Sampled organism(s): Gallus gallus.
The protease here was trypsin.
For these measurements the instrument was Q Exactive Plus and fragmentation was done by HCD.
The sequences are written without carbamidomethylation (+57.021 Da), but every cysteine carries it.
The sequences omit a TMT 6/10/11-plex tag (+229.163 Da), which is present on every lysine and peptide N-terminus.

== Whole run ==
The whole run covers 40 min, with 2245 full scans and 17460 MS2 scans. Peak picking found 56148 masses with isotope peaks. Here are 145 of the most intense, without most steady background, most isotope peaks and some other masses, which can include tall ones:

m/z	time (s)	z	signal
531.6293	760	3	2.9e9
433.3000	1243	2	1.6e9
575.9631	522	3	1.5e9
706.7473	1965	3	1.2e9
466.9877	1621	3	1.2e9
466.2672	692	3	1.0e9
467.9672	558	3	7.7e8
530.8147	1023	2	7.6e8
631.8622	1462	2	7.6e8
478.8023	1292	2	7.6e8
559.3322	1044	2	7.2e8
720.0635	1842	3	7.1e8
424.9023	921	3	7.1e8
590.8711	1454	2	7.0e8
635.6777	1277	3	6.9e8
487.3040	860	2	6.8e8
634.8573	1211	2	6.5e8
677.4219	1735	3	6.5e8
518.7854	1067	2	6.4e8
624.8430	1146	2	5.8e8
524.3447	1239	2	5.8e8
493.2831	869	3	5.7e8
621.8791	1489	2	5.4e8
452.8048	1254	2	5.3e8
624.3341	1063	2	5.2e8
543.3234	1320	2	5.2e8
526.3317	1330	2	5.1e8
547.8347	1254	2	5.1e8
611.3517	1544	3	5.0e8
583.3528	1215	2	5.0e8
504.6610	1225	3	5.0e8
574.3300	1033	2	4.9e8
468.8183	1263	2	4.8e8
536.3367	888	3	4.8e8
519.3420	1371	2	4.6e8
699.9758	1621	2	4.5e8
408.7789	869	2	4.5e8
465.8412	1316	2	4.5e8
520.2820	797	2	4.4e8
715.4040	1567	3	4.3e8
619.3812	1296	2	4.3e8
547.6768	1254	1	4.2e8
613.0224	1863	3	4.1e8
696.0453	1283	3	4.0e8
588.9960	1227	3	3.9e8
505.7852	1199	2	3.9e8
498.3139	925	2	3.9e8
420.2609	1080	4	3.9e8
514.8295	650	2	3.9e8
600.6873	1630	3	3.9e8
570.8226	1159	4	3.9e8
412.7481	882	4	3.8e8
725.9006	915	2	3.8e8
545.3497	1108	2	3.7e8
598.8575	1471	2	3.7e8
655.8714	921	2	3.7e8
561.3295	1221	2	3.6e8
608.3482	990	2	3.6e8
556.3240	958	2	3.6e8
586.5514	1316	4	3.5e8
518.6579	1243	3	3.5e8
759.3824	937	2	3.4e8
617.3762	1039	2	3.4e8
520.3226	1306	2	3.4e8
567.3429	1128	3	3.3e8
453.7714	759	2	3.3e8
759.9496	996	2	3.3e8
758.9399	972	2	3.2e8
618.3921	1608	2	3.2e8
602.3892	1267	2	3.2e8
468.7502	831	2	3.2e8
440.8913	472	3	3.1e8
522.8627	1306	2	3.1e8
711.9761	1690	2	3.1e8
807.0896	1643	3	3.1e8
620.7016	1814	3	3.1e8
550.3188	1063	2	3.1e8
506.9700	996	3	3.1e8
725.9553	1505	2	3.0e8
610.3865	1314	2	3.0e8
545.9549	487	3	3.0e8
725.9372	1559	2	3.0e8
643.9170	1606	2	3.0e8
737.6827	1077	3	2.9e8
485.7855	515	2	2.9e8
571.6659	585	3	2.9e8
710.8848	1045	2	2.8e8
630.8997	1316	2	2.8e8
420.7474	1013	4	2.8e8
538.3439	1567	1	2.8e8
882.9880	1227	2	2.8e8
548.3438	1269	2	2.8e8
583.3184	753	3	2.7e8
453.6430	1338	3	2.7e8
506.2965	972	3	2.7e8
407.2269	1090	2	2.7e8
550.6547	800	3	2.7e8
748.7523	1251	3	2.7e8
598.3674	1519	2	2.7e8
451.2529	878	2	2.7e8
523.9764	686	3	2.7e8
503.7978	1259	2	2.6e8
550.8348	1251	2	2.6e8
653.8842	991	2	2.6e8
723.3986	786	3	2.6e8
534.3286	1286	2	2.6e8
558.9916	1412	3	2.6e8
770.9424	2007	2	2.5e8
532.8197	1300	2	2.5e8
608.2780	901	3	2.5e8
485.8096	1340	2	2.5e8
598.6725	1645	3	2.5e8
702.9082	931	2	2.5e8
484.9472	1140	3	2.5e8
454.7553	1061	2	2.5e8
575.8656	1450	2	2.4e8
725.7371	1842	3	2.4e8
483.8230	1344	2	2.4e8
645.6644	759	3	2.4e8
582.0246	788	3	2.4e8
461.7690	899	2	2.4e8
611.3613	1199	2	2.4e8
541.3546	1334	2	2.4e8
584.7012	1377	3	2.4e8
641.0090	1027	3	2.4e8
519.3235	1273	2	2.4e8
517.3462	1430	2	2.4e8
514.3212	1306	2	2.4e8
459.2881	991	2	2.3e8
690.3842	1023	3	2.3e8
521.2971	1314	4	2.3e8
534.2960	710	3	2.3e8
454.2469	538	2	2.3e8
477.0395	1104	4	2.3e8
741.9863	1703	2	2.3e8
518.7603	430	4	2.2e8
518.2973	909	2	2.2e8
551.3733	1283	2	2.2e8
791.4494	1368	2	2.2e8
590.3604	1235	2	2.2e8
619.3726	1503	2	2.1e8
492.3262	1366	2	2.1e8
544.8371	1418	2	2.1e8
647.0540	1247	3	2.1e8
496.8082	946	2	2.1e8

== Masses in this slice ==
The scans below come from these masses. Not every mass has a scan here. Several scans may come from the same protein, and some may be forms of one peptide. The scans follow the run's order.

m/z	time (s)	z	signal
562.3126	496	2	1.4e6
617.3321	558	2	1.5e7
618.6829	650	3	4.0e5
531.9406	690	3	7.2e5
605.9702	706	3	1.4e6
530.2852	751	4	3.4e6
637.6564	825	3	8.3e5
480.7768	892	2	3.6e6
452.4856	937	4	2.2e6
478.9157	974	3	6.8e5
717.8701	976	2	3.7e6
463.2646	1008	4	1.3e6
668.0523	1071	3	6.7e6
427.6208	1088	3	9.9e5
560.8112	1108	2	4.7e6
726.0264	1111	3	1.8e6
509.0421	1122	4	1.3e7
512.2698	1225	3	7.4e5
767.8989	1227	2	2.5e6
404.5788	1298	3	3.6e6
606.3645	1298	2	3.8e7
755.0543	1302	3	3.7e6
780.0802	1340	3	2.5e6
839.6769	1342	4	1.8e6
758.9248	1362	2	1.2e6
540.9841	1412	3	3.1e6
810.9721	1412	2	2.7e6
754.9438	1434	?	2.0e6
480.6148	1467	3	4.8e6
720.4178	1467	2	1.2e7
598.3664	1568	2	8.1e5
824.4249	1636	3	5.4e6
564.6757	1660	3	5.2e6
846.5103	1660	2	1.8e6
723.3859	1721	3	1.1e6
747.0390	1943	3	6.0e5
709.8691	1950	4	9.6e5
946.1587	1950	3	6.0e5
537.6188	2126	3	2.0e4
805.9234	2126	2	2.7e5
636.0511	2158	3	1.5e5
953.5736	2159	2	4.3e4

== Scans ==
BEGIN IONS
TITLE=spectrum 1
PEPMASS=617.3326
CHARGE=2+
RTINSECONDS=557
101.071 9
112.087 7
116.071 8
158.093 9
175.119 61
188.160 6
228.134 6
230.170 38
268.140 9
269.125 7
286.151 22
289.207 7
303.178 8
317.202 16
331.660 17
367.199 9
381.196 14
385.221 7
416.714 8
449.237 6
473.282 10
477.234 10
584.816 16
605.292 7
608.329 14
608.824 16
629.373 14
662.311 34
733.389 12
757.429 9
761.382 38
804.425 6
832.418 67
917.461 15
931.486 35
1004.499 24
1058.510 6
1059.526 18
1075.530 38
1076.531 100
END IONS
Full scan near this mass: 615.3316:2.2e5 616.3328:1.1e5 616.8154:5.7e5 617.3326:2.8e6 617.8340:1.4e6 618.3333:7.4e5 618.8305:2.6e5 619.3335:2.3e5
Match: SCQGVAVQR
Estimated confidence: 99%
From: Mitochondrial amidoxime reducing component 1 (MTARC1, F1NXH1)
Peak identities: 101.071: Imm-Q, 112.087: Imm-R-NH3, 158.093: y1-NH3, 175.119: y1, 228.134: VQ internal, 230.170: cleaved tag, 286.151: y2-NH3, 289.207: a1, 303.178: y2, 317.202: b1, 385.221: y3-NH3, 449.237: a2, 473.282: y4, 477.234: b2, 605.292: b3, 608.329: precursor-H2O(2+), 608.824: precursor-NH3(2+), 629.373: y6, 662.311: b4, 733.389: a5, 757.429: y7, 761.382: b5, 804.425: a6, 832.418: b6, 917.461: y8, 931.486: b7

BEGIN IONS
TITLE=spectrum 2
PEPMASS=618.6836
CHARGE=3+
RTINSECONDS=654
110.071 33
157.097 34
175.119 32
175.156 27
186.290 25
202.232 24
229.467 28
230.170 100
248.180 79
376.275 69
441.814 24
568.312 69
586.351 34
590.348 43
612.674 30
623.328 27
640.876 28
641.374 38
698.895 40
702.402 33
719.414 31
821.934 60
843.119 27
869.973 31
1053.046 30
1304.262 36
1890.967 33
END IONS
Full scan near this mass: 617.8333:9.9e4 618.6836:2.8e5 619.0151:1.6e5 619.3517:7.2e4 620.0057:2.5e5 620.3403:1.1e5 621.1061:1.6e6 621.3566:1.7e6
Match: unknown

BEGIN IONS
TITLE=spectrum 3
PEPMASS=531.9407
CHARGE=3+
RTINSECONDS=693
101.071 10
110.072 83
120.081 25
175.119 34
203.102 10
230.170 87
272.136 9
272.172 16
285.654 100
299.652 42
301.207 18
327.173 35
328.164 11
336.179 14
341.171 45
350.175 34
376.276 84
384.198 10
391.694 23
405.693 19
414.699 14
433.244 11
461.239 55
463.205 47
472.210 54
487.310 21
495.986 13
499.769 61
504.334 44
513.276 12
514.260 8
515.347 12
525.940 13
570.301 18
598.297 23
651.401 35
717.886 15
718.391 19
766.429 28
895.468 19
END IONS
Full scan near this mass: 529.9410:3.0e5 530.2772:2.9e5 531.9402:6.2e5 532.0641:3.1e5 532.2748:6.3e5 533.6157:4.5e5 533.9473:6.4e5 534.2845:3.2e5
Match: ACHTEDFQK
Estimated confidence: 99%
From: Inactive carboxypeptidase-like protein X2 (CPXM2, A0A8V0XDI9)
Peak identities: 101.071: Imm-Q, 110.072: Imm-H, 120.081: Imm-F, 230.170: cleaved tag, 299.652: b3(2+), 301.207: b1, 341.171: b4-H2O(2+), 350.175: b4(2+), 376.276: y1, 405.693: b5-H2O(2+), 414.699: b5(2+), 433.244: a2, 461.239: b2, 463.205: b6-H2O(2+), 472.210: b6(2+), 487.310: y2-NH3, 504.334: y2, 525.940: precursor-H2O(3+), 570.301: a3, 598.297: b3, 651.401: y3, 766.429: y4, 895.468: y5

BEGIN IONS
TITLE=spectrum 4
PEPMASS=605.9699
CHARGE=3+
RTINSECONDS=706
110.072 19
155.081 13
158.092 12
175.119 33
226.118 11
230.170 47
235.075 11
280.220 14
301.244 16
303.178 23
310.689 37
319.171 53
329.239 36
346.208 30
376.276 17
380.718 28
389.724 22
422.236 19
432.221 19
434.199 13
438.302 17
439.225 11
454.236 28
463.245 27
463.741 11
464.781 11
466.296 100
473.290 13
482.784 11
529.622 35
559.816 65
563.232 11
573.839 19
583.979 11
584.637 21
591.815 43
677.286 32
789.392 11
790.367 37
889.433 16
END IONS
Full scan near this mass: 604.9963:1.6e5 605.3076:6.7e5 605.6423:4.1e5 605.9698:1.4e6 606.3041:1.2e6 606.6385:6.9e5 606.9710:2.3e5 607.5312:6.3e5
Match: VHPGASM[Oxidation]VINEDGSR with an M+2 precursor
Estimated confidence: 90%
From: DNA-directed RNA polymerase subunit (POLR1A, A0A8V0ZAD3)
Peak identities: 110.072: Imm-H, 155.081: PG internal, 158.092: y1-NH3, 175.119: y1, 226.118: PGA internal, 230.170: cleaved tag, 235.075: SM[Oxidation] internal, 301.244: a1, 310.689: b4(2+), 319.171: y3, 329.239: b1, 346.208: b5(2+), 380.718: b6-H2O(2+), 389.724: b6(2+), 434.199: y4, 438.302: a2, 454.236: b7-H2O(2+), 463.245: b7(2+), 466.296: b2, 677.286: y6, 790.367: y7, 889.433: y8

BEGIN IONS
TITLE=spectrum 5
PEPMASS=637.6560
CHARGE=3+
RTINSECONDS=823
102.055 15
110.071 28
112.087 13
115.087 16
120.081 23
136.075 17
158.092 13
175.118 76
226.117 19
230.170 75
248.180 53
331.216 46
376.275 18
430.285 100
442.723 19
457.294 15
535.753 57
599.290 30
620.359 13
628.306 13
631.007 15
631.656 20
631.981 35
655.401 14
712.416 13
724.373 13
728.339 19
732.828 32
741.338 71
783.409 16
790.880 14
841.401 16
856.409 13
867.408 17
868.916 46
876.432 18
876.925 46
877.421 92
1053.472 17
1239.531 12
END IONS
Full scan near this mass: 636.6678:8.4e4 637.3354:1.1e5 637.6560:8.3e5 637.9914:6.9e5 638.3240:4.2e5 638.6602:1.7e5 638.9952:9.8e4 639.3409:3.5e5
Match: TVPQGEGEREYFNR
Estimated confidence: 99%
From: E3 ubiquitin-protein ligase RBBP6 (RBBP6, A0A8V0YVP3)
Peak identities: 102.055: Imm-E, 112.087: Imm-R-NH3, 120.081: Imm-F, 136.075: Imm-Y, 158.092: y1-NH3, 175.118: y1, 226.117: PQ internal, 230.170: cleaved tag, 331.216: b1, 430.285: b2, 442.723: y6(2+), 535.753: y8(2+), 599.290: y4, 631.656: precursor-H2O(3+), 631.981: precursor-NH3(3+), 655.401: b4, 712.416: b5, 728.339: y5, 732.828: y12-NH3(2+), 741.338: y12(2+), 790.880: y13(2+), 867.408: y6-NH3, 868.916: b13(2+), 1053.472: y8-NH3, 1239.531: y10-NH3

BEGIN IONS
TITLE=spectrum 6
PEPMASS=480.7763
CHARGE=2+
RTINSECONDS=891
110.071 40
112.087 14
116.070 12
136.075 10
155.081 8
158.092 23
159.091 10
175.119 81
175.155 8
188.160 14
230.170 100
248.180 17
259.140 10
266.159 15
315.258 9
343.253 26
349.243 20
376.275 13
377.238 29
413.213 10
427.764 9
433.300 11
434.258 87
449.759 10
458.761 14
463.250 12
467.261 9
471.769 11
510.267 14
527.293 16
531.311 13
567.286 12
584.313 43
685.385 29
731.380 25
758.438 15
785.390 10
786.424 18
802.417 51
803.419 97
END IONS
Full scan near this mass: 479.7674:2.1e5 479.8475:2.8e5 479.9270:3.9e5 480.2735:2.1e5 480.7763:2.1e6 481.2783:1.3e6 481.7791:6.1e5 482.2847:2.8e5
Match: FGPPGTR
Estimated confidence: 99%
From: E3 ubiquitin-protein ligase RBBP6 (RBBP6, A0A8V0YVP3)
Peak identities: 112.087: Imm-R-NH3, 155.081: GP internal, 158.092: y1-NH3, 175.119: y1, 230.170: cleaved tag, 259.140: y2-NH3, 349.243: a1, 377.238: b1, 413.213: y4-NH3, 434.258: b2, 471.769: precursor-H2O(2+), 510.267: y5-NH3, 527.293: y5, 531.311: b3, 567.286: y6-NH3, 584.313: y6, 685.385: b5

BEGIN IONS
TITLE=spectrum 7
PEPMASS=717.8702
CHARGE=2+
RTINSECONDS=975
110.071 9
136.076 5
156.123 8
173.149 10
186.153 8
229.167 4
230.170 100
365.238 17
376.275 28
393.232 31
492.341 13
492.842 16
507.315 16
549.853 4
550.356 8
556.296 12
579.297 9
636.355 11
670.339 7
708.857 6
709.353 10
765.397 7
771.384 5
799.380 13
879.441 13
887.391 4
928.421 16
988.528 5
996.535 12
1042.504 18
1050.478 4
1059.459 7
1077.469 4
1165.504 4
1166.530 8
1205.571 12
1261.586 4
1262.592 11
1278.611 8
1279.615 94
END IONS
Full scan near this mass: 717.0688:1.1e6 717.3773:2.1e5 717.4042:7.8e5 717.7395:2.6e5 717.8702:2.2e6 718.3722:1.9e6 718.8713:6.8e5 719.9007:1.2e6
Match: YYNEEMK
Estimated confidence: 99%
From: M-protein, striated muscle (Q02173)
Peak identities: 136.076: Imm-Y, 230.170: cleaved tag, 365.238: a1, 376.275: y1, 393.232: b1, 507.315: y2, 556.296: b2, 636.355: y3, 670.339: b3, 708.857: precursor-H2O(2+), 709.353: precursor-NH3(2+), 765.397: y4, 771.384: a4, 799.380: b4, 879.441: y5, 928.421: b5, 1042.504: y6, 1059.459: b6

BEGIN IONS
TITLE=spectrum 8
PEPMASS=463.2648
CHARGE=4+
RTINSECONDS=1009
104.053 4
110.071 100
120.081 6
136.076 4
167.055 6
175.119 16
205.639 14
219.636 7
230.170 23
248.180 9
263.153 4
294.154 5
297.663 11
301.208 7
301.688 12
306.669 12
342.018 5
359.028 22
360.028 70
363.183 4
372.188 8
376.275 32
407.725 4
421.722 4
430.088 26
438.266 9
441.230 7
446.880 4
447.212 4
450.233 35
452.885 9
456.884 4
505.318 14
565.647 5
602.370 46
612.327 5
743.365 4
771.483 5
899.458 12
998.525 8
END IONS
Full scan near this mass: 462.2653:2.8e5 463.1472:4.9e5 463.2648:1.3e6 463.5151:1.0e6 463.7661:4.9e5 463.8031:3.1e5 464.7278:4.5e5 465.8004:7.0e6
Match: AHSSMVGVHLPQ[Deamidated]K
Estimated confidence: 99%
From: Phosphoglycerate kinase (PGK, P51903)
Peak identities: 104.053: Imm-M, 110.071: Imm-H, 219.636: b2(2+), 230.170: cleaved tag, 263.153: b3(2+), 294.154: GVH internal, 297.663: b4-H2O(2+), 301.208: b1, 301.688: y3(2+), 306.669: b4(2+), 363.183: b5-H2O(2+), 372.188: b5(2+), 376.275: y1, 421.722: b6(2+), 438.266: b2, 441.230: b7-H2O(2+), 450.233: b7(2+), 505.318: y2, 602.370: y3, 612.327: b4, 743.365: b5, 899.458: b7, 998.525: b8

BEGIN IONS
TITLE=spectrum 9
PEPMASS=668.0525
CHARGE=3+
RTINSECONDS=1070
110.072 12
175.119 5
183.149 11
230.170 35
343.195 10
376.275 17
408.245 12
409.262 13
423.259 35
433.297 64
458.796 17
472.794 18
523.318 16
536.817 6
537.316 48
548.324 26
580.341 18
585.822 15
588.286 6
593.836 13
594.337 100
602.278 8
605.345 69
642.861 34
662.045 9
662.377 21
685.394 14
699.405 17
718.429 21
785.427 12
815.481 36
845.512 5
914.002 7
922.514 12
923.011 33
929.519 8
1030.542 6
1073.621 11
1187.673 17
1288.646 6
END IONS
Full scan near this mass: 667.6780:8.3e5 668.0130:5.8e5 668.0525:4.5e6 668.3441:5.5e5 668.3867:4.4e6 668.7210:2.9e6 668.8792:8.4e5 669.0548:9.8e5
Match: EKEVENPLGDGK
Estimated confidence: 99%
From: E3 ubiquitin-protein ligase RBBP6 (RBBP6, A0A8V0YVP3)
Peak identities: 230.170: cleaved tag, 376.275: y1, 408.245: y6(2+), 423.259: b3(2+), 433.297: y2, 472.794: b4(2+), 537.316: b5(2+), 548.324: y3, 585.822: b6-NH3(2+), 594.337: b6(2+), 605.345: y4, 642.861: b7(2+), 662.045: precursor-H2O(3+), 662.377: precursor-NH3(3+), 699.405: b8(2+), 718.429: y5, 785.427: b10(2+), 815.481: y6, 845.512: b3, 929.519: y7, 1073.621: b5, 1187.673: b6

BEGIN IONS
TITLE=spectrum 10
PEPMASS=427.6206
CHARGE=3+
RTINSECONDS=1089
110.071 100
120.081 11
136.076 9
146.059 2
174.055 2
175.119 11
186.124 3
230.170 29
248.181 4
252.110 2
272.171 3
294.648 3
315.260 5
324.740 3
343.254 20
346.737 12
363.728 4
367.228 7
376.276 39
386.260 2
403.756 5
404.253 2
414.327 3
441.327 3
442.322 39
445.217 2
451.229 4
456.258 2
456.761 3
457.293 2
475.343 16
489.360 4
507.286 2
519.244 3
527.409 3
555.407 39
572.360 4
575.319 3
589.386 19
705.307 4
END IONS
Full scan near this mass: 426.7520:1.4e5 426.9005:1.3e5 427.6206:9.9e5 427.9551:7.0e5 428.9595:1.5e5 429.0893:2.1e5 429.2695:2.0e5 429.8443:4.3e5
Match: LVLHNVK
Estimated confidence: 99%
From: Dmx like 2 (DMXL2, A0A8V0ZR44)
Peak identities: 110.071: Imm-H, 230.170: cleaved tag, 252.110: HN internal, 315.260: a1, 343.254: b1, 346.737: b4(2+), 363.728: y4(2+), 376.276: y1, 403.756: b5(2+), 414.327: a2, 442.322: b2, 475.343: y2, 527.409: a3, 555.407: b3, 572.360: y3-NH3, 589.386: y3

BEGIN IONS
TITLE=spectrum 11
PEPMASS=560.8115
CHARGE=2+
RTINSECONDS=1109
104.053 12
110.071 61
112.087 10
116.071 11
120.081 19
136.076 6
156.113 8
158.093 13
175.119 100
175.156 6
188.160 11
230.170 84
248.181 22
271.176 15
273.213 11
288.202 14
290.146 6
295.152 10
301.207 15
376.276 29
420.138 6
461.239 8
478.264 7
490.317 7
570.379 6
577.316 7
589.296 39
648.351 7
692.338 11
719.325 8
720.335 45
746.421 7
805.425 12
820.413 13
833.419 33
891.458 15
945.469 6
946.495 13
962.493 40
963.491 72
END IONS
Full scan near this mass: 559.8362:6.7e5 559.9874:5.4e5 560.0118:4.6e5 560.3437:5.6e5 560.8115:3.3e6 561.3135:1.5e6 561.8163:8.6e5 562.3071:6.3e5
Match: ACQMLLR
Estimated confidence: 99%
From: Vav guanine nucleotide exchange factor 1 (LOC107050724, A0A8V0XJF3)
Peak identities: 104.053: Imm-M, 112.087: Imm-R-NH3, 158.093: y1-NH3, 175.119: y1, 230.170: cleaved tag, 271.176: y2-NH3, 273.213: a1, 288.202: y2, 301.207: b1, 420.138: CQM internal, 461.239: b2, 589.296: b3, 692.338: a4, 720.335: b4, 805.425: a5, 820.413: y6, 833.419: b5, 946.495: b6

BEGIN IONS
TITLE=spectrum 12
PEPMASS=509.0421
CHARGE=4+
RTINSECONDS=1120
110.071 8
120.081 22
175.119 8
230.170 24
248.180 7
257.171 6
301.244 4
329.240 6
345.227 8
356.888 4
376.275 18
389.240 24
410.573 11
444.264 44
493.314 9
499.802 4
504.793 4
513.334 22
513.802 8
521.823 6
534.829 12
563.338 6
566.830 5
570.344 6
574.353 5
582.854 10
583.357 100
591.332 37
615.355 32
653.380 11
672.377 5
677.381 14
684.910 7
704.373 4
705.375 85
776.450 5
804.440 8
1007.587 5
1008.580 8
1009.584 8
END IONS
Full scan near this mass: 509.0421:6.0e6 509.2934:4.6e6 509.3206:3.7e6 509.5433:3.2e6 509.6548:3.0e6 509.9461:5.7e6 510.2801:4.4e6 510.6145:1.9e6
Match: VDFNVPM[Oxidation]KDHK
Estimated confidence: 99%
From: Phosphoglycerate kinase (PGK, P51903)
Peak identities: 110.071: Imm-H, 120.081: Imm-F, 230.170: cleaved tag, 257.171: y2(2+), 301.244: a1, 329.240: b1, 376.275: y1, 410.573: y6(3+), 444.264: b2, 493.314: y4(2+), 513.334: y2, 534.829: y5-CH4SO(2+), 563.338: a3, 566.830: y5(2+), 583.357: y6-CH4SO(2+), 591.332: b3, 615.355: y6(2+), 677.381: a4, 705.375: b4, 776.450: a5, 804.440: b5

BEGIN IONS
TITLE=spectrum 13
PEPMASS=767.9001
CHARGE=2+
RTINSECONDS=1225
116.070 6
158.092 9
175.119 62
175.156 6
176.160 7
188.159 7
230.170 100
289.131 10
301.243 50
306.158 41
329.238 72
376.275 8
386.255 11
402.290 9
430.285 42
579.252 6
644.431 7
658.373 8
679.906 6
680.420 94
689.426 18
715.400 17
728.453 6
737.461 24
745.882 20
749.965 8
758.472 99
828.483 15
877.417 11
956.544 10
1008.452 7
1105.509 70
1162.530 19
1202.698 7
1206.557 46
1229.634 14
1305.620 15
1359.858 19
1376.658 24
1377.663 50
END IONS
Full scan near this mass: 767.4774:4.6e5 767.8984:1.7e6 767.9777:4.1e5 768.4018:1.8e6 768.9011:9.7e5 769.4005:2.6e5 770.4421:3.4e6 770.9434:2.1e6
Match: VTPMGLQSGEMR
Estimated confidence: 99%
From: Mitochondrial amidoxime reducing component 1 (MTARC1, F1NXH1)
Peak identities: 158.092: y1-NH3, 175.119: y1, 230.170: cleaved tag, 289.131: y2-NH3, 301.243: a1, 306.158: y2, 329.238: b1, 402.290: a2, 430.285: b2, 579.252: y5, 658.373: b4, 715.400: b5, 828.483: b6, 877.417: y8, 956.544: b7, 1008.452: y9, 1105.509: y10, 1206.557: y11, 1229.634: b10

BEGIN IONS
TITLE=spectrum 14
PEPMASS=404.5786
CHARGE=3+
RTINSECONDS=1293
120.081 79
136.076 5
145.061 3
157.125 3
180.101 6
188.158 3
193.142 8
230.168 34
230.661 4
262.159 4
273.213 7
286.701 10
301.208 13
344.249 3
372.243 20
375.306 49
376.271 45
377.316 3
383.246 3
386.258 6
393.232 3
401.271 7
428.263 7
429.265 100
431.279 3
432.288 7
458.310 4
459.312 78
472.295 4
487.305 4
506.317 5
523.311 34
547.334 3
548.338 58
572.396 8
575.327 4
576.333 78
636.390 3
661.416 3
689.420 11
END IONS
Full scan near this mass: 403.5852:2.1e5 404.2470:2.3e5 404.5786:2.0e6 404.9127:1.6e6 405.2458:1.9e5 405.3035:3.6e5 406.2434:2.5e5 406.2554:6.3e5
Match: AAGFLM[Oxidation]K
Estimated confidence: 99%
From: Phosphoglycerate kinase (PGK, P51903)
Peak identities: 120.081: Imm-F, 230.168: cleaved tag, 262.159: y2(2+), 273.213: a1, 301.208: b1, 344.249: a2, 372.243: b2, 376.271: y1, 383.246: precursor-CH4SO(3+), 401.271: a3, 429.265: b3, 459.312: y2-CH4SO, 523.311: y2, 548.338: a4, 572.396: y3-CH4SO, 576.333: b4, 636.390: y3, 689.420: b5

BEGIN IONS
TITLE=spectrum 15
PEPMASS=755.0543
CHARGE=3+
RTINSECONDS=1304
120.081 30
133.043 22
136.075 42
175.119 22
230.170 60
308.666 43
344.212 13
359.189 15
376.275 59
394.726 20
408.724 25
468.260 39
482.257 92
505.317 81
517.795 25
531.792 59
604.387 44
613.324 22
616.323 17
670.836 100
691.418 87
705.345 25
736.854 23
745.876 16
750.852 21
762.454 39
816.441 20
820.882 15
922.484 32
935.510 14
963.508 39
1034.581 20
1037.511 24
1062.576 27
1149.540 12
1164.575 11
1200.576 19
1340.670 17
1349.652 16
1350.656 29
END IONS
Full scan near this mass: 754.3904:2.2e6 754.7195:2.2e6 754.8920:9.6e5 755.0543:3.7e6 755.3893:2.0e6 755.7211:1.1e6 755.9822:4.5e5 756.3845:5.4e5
Match: RDDTVFVYDCASVEK with an M+1 precursor
Estimated confidence: 99%
From: WD repeat domain 4 (WDR4, A0A8V0Y3X8)
Peak identities: 120.081: Imm-F, 133.043: Imm-C(cam), 136.075: Imm-Y, 230.170: cleaved tag, 308.666: b3(2+), 359.189: b4(2+), 376.275: y1, 408.724: b5(2+), 482.257: b6(2+), 505.317: y2, 531.792: b7(2+), 604.387: y3, 613.324: b8(2+), 616.323: b3, 670.836: b9(2+), 691.418: y4, 750.852: b10(2+), 762.454: y5, 816.441: b5, 820.882: b12-H2O(2+), 922.484: y6, 935.510: a6, 963.508: b6, 1034.581: a7, 1037.511: y7, 1062.576: b7, 1200.576: y8, 1340.670: b9

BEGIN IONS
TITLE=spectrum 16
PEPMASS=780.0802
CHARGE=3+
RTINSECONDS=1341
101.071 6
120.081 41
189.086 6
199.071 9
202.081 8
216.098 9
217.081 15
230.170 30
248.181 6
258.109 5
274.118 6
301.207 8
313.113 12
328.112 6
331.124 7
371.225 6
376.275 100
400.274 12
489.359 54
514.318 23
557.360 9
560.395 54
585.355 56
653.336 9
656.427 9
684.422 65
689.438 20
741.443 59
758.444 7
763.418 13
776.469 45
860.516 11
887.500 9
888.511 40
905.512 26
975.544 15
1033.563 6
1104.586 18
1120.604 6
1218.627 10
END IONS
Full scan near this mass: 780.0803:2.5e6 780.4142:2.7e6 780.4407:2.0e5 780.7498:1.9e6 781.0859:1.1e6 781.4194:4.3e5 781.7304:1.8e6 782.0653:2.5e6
Match: AVNAVGFSENSQESEAIK
Estimated confidence: 99%
From: M-protein, striated muscle (Q02173)
Peak identities: 101.071: Imm-Q, 120.081: Imm-F, 189.086: SE-CO internal, 199.071: SE-H2O internal, 202.081: NS internal, 216.098: SQ internal, 217.081: SE internal, 230.170: cleaved tag, 258.109: QE internal, 301.207: b1, 313.113: SEN-H2O internal, 331.124: SEN internal, 376.275: y1, 400.274: b2, 489.359: y2, 514.318: b3, 557.360: a4, 560.395: y3, 585.355: b4, 656.427: a5, 684.422: b5, 689.438: y4, 741.443: b6, 776.469: y5, 860.516: a7, 887.500: y6-H2O, 888.511: b7, 905.512: y6, 975.544: b8, 1033.563: y7, 1104.586: b9, 1120.604: y8, 1218.627: b10

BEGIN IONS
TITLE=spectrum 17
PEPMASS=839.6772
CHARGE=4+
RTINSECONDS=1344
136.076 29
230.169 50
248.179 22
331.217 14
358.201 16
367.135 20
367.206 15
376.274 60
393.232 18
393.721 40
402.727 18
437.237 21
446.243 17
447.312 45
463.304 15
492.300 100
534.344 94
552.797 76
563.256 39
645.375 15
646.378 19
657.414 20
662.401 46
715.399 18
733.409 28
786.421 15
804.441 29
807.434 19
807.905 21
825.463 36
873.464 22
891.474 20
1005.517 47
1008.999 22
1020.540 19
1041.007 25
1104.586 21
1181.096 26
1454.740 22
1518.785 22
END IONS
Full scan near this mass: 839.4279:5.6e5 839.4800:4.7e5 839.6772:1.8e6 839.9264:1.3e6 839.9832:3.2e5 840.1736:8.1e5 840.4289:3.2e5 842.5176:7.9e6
Match: YVPGSASNVVAPVGGHDPYTGM[Oxidation]GAYQSAK with an M+1 precursor
Estimated confidence: 85%
Other contenders: other 15%
From: Phospholipase A-2-activating protein (PLAA, A0A8V0XVG5)
Peak identities: 136.076: Imm-Y, 230.169: cleaved tag, 367.135: GGHD internal, 376.274: y1, 393.232: b1, 447.312: y2, 492.300: b2, 534.344: y3, 563.256: PVGGHD internal, 645.375: y4-NH3, 646.378: b4, 662.401: y4, 715.399: b5-H2O, 733.409: b5, 804.441: b6, 825.463: y5, 873.464: b7-H2O, 891.474: b7, 1005.517: b8, 1008.999: y18-CH4SO(2+), 1041.007: y18(2+), 1104.586: b9, 1454.740: y12-CH4SO

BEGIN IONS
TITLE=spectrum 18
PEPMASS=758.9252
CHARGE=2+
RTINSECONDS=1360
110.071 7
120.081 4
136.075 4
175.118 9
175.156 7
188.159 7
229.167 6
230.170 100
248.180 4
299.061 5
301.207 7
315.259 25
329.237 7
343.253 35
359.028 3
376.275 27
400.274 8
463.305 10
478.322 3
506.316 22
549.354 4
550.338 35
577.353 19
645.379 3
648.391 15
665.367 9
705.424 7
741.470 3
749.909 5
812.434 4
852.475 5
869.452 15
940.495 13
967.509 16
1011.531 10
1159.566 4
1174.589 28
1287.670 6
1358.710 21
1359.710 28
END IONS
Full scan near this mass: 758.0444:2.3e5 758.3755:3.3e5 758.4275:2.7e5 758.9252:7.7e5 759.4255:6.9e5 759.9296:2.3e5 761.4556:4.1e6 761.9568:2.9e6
Match: IYAAGFDSSK
Estimated confidence: 99%
From: Pellino E3 ubiquitin protein ligase family member 3 (PELI3, A0A8V0Z8Q0)
Peak identities: 120.081: Imm-F, 136.075: Imm-Y, 230.170: cleaved tag, 315.259: a1, 343.253: b1, 376.275: y1, 463.305: y2, 478.322: a2, 506.316: b2, 549.354: a3, 550.338: y3, 577.353: b3, 648.391: b4, 665.367: y4, 749.909: precursor-H2O(2+), 812.434: y5, 852.475: b6, 869.452: y6, 940.495: y7, 967.509: b7, 1011.531: y8, 1174.589: y9

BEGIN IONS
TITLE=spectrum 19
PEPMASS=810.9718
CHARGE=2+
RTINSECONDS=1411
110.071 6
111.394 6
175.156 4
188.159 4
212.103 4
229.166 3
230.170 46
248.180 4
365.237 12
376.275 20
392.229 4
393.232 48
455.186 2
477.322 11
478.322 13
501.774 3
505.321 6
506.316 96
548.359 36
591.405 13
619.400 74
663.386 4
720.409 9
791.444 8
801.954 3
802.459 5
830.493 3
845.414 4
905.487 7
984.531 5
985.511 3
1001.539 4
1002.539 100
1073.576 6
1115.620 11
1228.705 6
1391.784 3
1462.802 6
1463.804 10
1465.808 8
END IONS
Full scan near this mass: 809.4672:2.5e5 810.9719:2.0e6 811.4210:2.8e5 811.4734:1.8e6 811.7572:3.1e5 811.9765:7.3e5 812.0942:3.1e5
Match: YLIPNAGDATK
Estimated confidence: 99%
From: TBC1 domain family member 23 (TBC1D23, A0A8V0XMM0)
Peak identities: 212.103: PN internal, 230.170: cleaved tag, 365.237: a1, 376.275: y1, 393.232: b1, 455.186: PNAGD internal, 477.322: y2, 478.322: a2, 501.774: y8(2+), 506.316: b2, 548.359: y3, 591.405: a3, 619.400: b3, 663.386: y4, 720.409: y5, 791.444: y6, 802.459: precursor-NH3(2+), 830.493: b5, 905.487: y7, 984.531: y8-H2O, 985.511: y8-NH3, 1002.539: y8, 1073.576: b8, 1115.620: y9, 1228.705: y10

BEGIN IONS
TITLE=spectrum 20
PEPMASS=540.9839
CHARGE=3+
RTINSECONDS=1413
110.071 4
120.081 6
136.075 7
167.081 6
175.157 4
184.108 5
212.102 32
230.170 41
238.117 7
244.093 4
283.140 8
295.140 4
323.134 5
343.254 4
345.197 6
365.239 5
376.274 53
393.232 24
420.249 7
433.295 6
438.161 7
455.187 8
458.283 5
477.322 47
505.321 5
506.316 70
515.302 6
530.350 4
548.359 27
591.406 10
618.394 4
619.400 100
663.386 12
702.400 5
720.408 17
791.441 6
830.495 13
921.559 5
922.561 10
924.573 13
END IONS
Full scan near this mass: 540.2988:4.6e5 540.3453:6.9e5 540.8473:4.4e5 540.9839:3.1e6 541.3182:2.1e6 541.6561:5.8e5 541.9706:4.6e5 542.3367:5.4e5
The same neutral mass as scan 19, at another charge and at about the same time. Recurring here: scan 19's b3, b5, y1, y2, y3, y4, y5 and y6.
Match: YLIPNAGDATK
Estimated confidence: 99%
From: TBC1 domain family member 23 (TBC1D23, A0A8V0XMM0)
Peak identities: 136.075: Imm-Y, 184.108: PN-CO internal, 212.102: PN internal, 230.170: cleaved tag, 244.093: AGD internal, 283.140: PNA internal, 365.239: a1, 376.274: y1, 393.232: b1, 455.187: PNAGD internal, 477.322: y2, 506.316: b2, 530.350: y3-H2O, 548.359: y3, 591.406: a3, 619.400: b3, 663.386: y4, 702.400: y5-H2O, 720.408: y5, 791.441: y6, 830.495: b5

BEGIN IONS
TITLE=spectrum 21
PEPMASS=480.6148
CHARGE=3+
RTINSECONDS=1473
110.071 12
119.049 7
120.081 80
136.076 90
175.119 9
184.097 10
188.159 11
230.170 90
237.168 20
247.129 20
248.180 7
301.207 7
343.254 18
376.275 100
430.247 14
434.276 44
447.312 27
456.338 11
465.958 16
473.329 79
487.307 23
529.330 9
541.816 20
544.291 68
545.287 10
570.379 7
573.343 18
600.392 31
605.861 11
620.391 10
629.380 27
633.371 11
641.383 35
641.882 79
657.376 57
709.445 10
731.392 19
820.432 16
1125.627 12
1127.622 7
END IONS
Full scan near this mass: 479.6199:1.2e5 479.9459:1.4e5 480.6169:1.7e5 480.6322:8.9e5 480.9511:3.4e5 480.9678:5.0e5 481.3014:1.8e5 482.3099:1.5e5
Match: AENIYFPK
Estimated confidence: 95%
From: Phospholipase A-2-activating protein (PLAA, A0A8V0XVG5)
Peak identities: 120.081: Imm-F, 136.076: Imm-Y, 230.170: cleaved tag, 237.168: y2(2+), 301.207: b1, 376.275: y1, 430.247: b2, 473.329: y2, 544.291: b3, 620.391: y3, 629.380: a4, 657.376: b4, 820.432: b5

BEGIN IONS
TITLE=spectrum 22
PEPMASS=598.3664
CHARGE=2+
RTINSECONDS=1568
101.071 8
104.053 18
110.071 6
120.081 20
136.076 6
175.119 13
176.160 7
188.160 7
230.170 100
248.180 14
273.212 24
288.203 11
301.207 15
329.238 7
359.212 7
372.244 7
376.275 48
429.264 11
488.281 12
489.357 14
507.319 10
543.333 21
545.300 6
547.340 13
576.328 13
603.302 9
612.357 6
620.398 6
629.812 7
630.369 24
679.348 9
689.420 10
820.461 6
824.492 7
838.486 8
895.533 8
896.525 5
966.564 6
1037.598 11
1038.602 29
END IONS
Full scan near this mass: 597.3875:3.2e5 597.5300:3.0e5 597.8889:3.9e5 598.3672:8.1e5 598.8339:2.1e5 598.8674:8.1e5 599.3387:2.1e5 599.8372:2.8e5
Relative to scan 14, this peptide measures about 16.00 Da lighter. Recurring here: scan 14's b1, b2, b3, b4, b5 and y1. Shifted by that mass: that scan's y2 to 507.319, y3 to 620.398.
Match: AAGFLMK
Estimated confidence: 99%
From: Phosphoglycerate kinase (PGK, P51903)
Peak identities: 104.053: Imm-M, 120.081: Imm-F, 230.170: cleaved tag, 273.212: a1, 301.207: b1, 372.244: b2, 376.275: y1, 429.264: b3, 507.319: y2, 576.328: b4, 620.398: y3, 689.420: b5, 820.461: b6, 824.492: y5, 895.533: y6

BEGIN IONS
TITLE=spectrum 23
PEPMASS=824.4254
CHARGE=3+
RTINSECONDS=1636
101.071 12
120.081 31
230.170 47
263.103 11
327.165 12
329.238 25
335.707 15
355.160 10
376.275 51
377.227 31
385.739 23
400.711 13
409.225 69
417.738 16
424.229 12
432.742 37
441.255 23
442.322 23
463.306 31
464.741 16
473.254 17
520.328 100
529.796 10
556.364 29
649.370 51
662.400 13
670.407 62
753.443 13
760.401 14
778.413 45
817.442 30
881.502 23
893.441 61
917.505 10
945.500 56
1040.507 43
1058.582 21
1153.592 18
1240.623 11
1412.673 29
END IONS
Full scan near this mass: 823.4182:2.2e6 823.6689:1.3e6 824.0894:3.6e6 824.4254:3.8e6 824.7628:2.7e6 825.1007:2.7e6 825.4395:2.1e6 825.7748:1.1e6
Match: VLNNM[Oxidation]QIGN[Deamidated]SLFDEEGSK with an M+1 precursor
Estimated confidence: 90%
From: Phosphoglycerate kinase (PGK, P51903)
Peak identities: 101.071: Imm-Q, 120.081: Imm-F, 230.170: cleaved tag, 263.103: FD internal, 329.238: b1, 376.275: y1, 442.322: b2, 463.306: y2, 520.328: y3, 556.364: b3, 649.370: y4, 670.407: b4, 753.443: b5-CH4SO, 760.401: y5-H2O, 778.413: y5, 817.442: b5, 881.502: b6-CH4SO, 893.441: y6, 917.505: a6, 945.500: b6, 1040.507: y7, 1058.582: b7, 1153.592: y8, 1240.623: y9, 1412.673: y11

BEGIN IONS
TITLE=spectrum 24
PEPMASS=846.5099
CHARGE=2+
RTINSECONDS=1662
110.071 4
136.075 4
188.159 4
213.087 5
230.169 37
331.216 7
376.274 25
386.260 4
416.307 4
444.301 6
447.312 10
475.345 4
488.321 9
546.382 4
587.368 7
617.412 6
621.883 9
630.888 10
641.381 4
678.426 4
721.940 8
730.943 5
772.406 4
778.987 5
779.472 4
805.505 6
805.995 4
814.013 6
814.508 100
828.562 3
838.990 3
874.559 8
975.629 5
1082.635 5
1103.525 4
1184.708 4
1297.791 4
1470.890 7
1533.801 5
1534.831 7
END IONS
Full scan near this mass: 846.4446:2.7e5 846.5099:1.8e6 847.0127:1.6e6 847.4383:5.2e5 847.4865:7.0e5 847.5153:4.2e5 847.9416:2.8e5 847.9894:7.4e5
Match: TLM[Oxidation]NLGSLAVAK
Estimated confidence: 99%
From: Transgelin (TAGLN2, A0A8V1ALH2)
Peak identities: 230.169: cleaved tag, 331.216: b1, 376.274: y1, 416.307: a2, 444.301: b2, 447.312: y2, 546.382: y3, 617.412: y4, 641.381: b4-CH4SO, 814.508: precursor-CH4SO(2+), 874.559: y7, 1082.635: b9-CH4SO

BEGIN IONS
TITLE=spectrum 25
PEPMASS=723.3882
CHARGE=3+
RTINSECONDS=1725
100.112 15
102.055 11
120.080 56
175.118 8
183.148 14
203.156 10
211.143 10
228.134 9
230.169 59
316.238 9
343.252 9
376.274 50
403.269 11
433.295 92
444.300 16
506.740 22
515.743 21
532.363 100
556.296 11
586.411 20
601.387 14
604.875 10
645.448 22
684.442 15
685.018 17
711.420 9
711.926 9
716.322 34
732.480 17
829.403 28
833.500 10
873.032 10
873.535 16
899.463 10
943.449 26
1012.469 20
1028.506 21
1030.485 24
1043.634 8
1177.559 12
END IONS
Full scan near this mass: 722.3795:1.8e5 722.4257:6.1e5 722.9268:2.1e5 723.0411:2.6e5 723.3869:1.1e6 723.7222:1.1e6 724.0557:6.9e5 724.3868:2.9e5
Match: YYCINSFTGTSIVGK
Estimated confidence: 99%
From: Poly(A)-specific ribonuclease PARN (PARN, A0A8V0ZEX8)
Peak identities: 120.080: Imm-F, 228.134: IN internal, 230.169: cleaved tag, 376.274: y1, 433.295: y2, 532.363: y3, 556.296: b2, 645.448: y4, 716.322: b3, 732.480: y5, 829.403: b4, 873.535: y7-NH3, 943.449: b5, 1012.469: b6-H2O, 1030.485: b6, 1177.559: b7

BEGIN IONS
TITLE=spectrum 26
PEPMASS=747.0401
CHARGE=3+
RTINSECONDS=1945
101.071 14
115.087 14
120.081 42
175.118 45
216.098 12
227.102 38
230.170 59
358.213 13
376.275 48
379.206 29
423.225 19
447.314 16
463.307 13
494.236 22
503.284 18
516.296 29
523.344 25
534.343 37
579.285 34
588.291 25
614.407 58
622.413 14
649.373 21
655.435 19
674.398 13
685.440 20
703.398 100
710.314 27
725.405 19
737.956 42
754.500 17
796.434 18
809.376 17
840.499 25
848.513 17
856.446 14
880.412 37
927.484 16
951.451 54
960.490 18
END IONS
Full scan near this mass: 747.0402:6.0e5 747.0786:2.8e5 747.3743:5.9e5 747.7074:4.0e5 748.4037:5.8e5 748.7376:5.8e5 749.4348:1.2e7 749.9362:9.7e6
Match: ICLSPCNTLAAVTDDFGR
Estimated confidence: 99%
From: RAB3 GTPase activating non-catalytic protein subunit 2 (RAB3GAP2, A0A8V0YUG4)
Peak identities: 120.081: Imm-F, 175.118: y1, 230.170: cleaved tag, 379.206: y3, 494.236: y4, 503.284: b2, 703.398: b4, 710.314: y6, 809.376: y7, 880.412: y8, 951.451: y9, 960.490: b6

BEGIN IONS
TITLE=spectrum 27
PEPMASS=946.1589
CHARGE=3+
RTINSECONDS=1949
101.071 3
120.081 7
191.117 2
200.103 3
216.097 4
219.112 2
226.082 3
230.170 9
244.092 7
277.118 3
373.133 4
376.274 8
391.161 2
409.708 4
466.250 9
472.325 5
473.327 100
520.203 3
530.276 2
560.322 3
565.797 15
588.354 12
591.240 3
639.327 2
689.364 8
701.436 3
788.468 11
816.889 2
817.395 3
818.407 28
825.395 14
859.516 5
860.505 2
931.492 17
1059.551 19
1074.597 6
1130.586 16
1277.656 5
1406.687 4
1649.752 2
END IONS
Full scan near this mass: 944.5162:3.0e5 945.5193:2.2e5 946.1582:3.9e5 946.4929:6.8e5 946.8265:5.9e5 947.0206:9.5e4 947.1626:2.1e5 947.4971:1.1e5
Match: TASAEEIQAFENELSQASIDPK
Estimated confidence: 99%
From: Phospholipase A-2-activating protein (PLAA, A0A8V0XVG5)
Peak identities: 101.071: Imm-Q, 120.081: Imm-F, 191.117: AF-CO internal, 200.103: QA internal, 216.097: SQ internal, 219.112: AF internal, 226.082: EN-H2O internal, 230.170: cleaved tag, 244.092: EN internal, 277.118: FE internal, 373.133: ENE internal, 376.274: y1, 391.161: FEN internal, 473.327: y2, 520.203: FENE internal, 560.322: b4, 588.354: y3, 689.364: b5, 701.436: y4, 788.468: y5, 818.407: b6, 931.492: b7, 1059.551: b8, 1074.597: y8, 1130.586: b9, 1277.656: b10, 1406.687: b11

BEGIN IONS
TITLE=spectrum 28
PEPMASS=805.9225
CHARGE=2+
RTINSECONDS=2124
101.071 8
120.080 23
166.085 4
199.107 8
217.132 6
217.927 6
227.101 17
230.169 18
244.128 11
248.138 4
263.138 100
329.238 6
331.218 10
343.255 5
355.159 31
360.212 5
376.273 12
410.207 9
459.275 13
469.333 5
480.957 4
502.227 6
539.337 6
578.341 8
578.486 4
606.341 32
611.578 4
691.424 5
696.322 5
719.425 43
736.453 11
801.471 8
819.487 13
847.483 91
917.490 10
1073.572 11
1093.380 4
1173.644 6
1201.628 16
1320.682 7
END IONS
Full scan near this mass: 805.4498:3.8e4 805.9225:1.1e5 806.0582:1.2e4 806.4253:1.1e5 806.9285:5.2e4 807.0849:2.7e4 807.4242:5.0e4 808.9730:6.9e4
Match: TQFLQPEQFPF
Estimated confidence: 99%
From: DNA-directed RNA polymerase subunit (POLR1A, A0A8V0ZAD3)
Peak identities: 101.071: Imm-Q, 120.080: Imm-F, 166.085: y1, 199.107: PE-CO internal, 227.101: PE internal, 230.169: cleaved tag, 263.138: y2, 331.218: b1, 355.159: QPE internal, 410.207: y3, 459.275: b2, 502.227: PEQF internal, 578.341: a3, 606.341: b3, 719.425: b4, 819.487: a5, 847.483: b5, 1073.572: b7, 1173.644: a8, 1201.628: b8

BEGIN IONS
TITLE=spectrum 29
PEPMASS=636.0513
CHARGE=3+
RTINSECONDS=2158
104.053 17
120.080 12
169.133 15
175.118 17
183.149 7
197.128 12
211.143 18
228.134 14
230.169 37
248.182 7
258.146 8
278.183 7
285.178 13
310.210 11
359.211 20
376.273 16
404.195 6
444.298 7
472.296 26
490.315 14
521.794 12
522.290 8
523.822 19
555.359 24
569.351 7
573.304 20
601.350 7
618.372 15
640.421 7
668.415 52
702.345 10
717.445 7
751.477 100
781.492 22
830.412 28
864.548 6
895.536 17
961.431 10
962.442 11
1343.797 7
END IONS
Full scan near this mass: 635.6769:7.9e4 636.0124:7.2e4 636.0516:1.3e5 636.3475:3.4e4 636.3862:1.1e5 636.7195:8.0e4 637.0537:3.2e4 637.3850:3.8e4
Match: EIPVLNM[Oxidation]LPVPLVAR
Estimated confidence: 99%
From: Inactive carboxypeptidase-like protein X2 (CPXM2, A0A8V0XDI9)
Peak identities: 104.053: Imm-M, 169.133: PV-CO internal, 175.118: y1, 183.149: IP-CO internal, 197.128: PV internal, 211.143: IP internal, 228.134: LN internal, 230.169: cleaved tag, 278.183: y5(2+), 310.210: IPV internal, 359.211: b1, 444.298: a2, 472.296: b2, 555.359: y5, 569.351: b3, 640.421: a4, 668.415: b4, 751.477: y7, 781.492: b5, 895.536: b6

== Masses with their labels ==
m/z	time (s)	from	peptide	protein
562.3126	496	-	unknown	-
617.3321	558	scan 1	SCQGVAVQR	MTARC1
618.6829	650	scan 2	unknown	-
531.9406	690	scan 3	ACHTEDFQK	CPXM2
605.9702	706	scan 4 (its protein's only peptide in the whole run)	VHPGASM[Oxidation]VINEDGSR with an M+2 precursor	POLR1A (rests on one peptide)
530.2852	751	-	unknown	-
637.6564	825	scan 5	TVPQGEGEREYFNR	RBBP6
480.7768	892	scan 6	FGPPGTR	RBBP6
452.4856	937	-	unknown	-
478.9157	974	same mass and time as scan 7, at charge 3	YYNEEMK	M-protein, striated muscle (Q02173)
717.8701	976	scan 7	YYNEEMK	M-protein, striated muscle (Q02173)
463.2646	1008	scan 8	AHSSMVGVHLPQ[Deamidated]K	PGK
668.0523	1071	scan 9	EKEVENPLGDGK	RBBP6
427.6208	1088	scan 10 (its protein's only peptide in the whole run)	LVLHNVK	DMXL2 (rests on one peptide)
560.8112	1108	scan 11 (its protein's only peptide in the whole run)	ACQMLLR	Vav guanine nucleotide exchange factor 1 (A0A8V0XJF3) (rests on one peptide)
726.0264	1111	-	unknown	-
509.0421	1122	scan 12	VDFNVPM[Oxidation]KDHK	PGK
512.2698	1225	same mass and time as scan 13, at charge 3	VTPMGLQSGEMR	MTARC1
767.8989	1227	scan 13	VTPMGLQSGEMR	MTARC1
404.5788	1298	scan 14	AAGFLM[Oxidation]K	PGK
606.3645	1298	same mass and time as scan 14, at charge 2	AAGFLM[Oxidation]K	PGK
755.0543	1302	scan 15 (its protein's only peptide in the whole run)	RDDTVFVYDCASVEK with an M+1 precursor	WDR4 (rests on one peptide)
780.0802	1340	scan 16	AVNAVGFSENSQESEAIK	M-protein, striated muscle (Q02173)
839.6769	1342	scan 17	YVPGSASNVVAPVGGHDPYTGM[Oxidation]GAYQSAK with an M+1 precursor	PLAA
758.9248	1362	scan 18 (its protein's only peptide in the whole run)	IYAAGFDSSK	PELI3 (rests on one peptide)
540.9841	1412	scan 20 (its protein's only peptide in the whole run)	YLIPNAGDATK	TBC1D23 (rests on one peptide)
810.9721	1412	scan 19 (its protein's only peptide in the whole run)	YLIPNAGDATK	TBC1D23 (rests on one peptide)
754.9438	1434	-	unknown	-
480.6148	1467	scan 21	AENIYFPK	PLAA
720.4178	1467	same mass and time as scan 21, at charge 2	AENIYFPK	PLAA
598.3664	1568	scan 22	AAGFLMK	PGK
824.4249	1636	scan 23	VLNNM[Oxidation]QIGN[Deamidated]SLFDEEGSK with an M+1 precursor	PGK
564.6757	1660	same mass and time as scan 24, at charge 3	TLM[Oxidation]NLGSLAVAK	TAGLN2
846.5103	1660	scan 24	TLM[Oxidation]NLGSLAVAK	TAGLN2
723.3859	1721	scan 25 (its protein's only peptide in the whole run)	YYCINSFTGTSIVGK	PARN (rests on one peptide)
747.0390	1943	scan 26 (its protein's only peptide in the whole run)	ICLSPCNTLAAVTDDFGR	RAB3GAP2 (rests on one peptide)
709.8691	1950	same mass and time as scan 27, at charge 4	TASAEEIQAFENELSQASIDPK	PLAA
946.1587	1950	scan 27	TASAEEIQAFENELSQASIDPK	PLAA
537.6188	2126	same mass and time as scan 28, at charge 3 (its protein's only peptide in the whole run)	TQFLQPEQFPF	POLR1A (rests on one peptide)
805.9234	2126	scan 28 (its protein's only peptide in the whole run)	TQFLQPEQFPF	POLR1A (rests on one peptide)
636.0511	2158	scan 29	EIPVLNM[Oxidation]LPVPLVAR	CPXM2
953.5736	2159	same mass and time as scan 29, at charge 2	EIPVLNM[Oxidation]LPVPLVAR	CPXM2

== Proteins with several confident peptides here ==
- Scans 1 and 13: 2 peptides of Mitochondrial amidoxime reducing component 1 (MTARC1, F1NXH1). These scans cover residues 66-74 and 77-88 of its 335 residues.
- Scans 3 and 29: 2 peptides of Inactive carboxypeptidase-like protein X2 (CPXM2, A0A8V0XDI9). These scans cover residues 230-244 and 544-552 of its 731 residues.
- Scans 4 and 28: 2 peptides of DNA-directed RNA polymerase subunit (POLR1A, A0A8V0ZAD3). These scans cover residues 492-506 and 1028-1038 of its 1710 residues.
- Scans 5, 6 and 9: 3 peptides of E3 ubiquitin-protein ligase RBBP6 (RBBP6, A0A8V0YVP3). These scans cover residues 782-795, 861-867 and 916-927 of its 1967 residues.
- Scans 7 and 16: 2 peptides of M-protein, striated muscle (Q02173). These scans cover residues 674-691 and 1243-1249 of its 1450 residues.
- Scans 8, 12, 14, 22 and 23: 4 peptides of Phosphoglycerate kinase (PGK, P51903). These scans cover residues 23-33, 172-191 and 247-264 of its 417 residues.
- Scans 17, 21 and 27: 3 peptides of Phospholipase A-2-activating protein (PLAA, A0A8V0XVG5). These scans cover residues 354-375 and 550-586 of its 844 residues.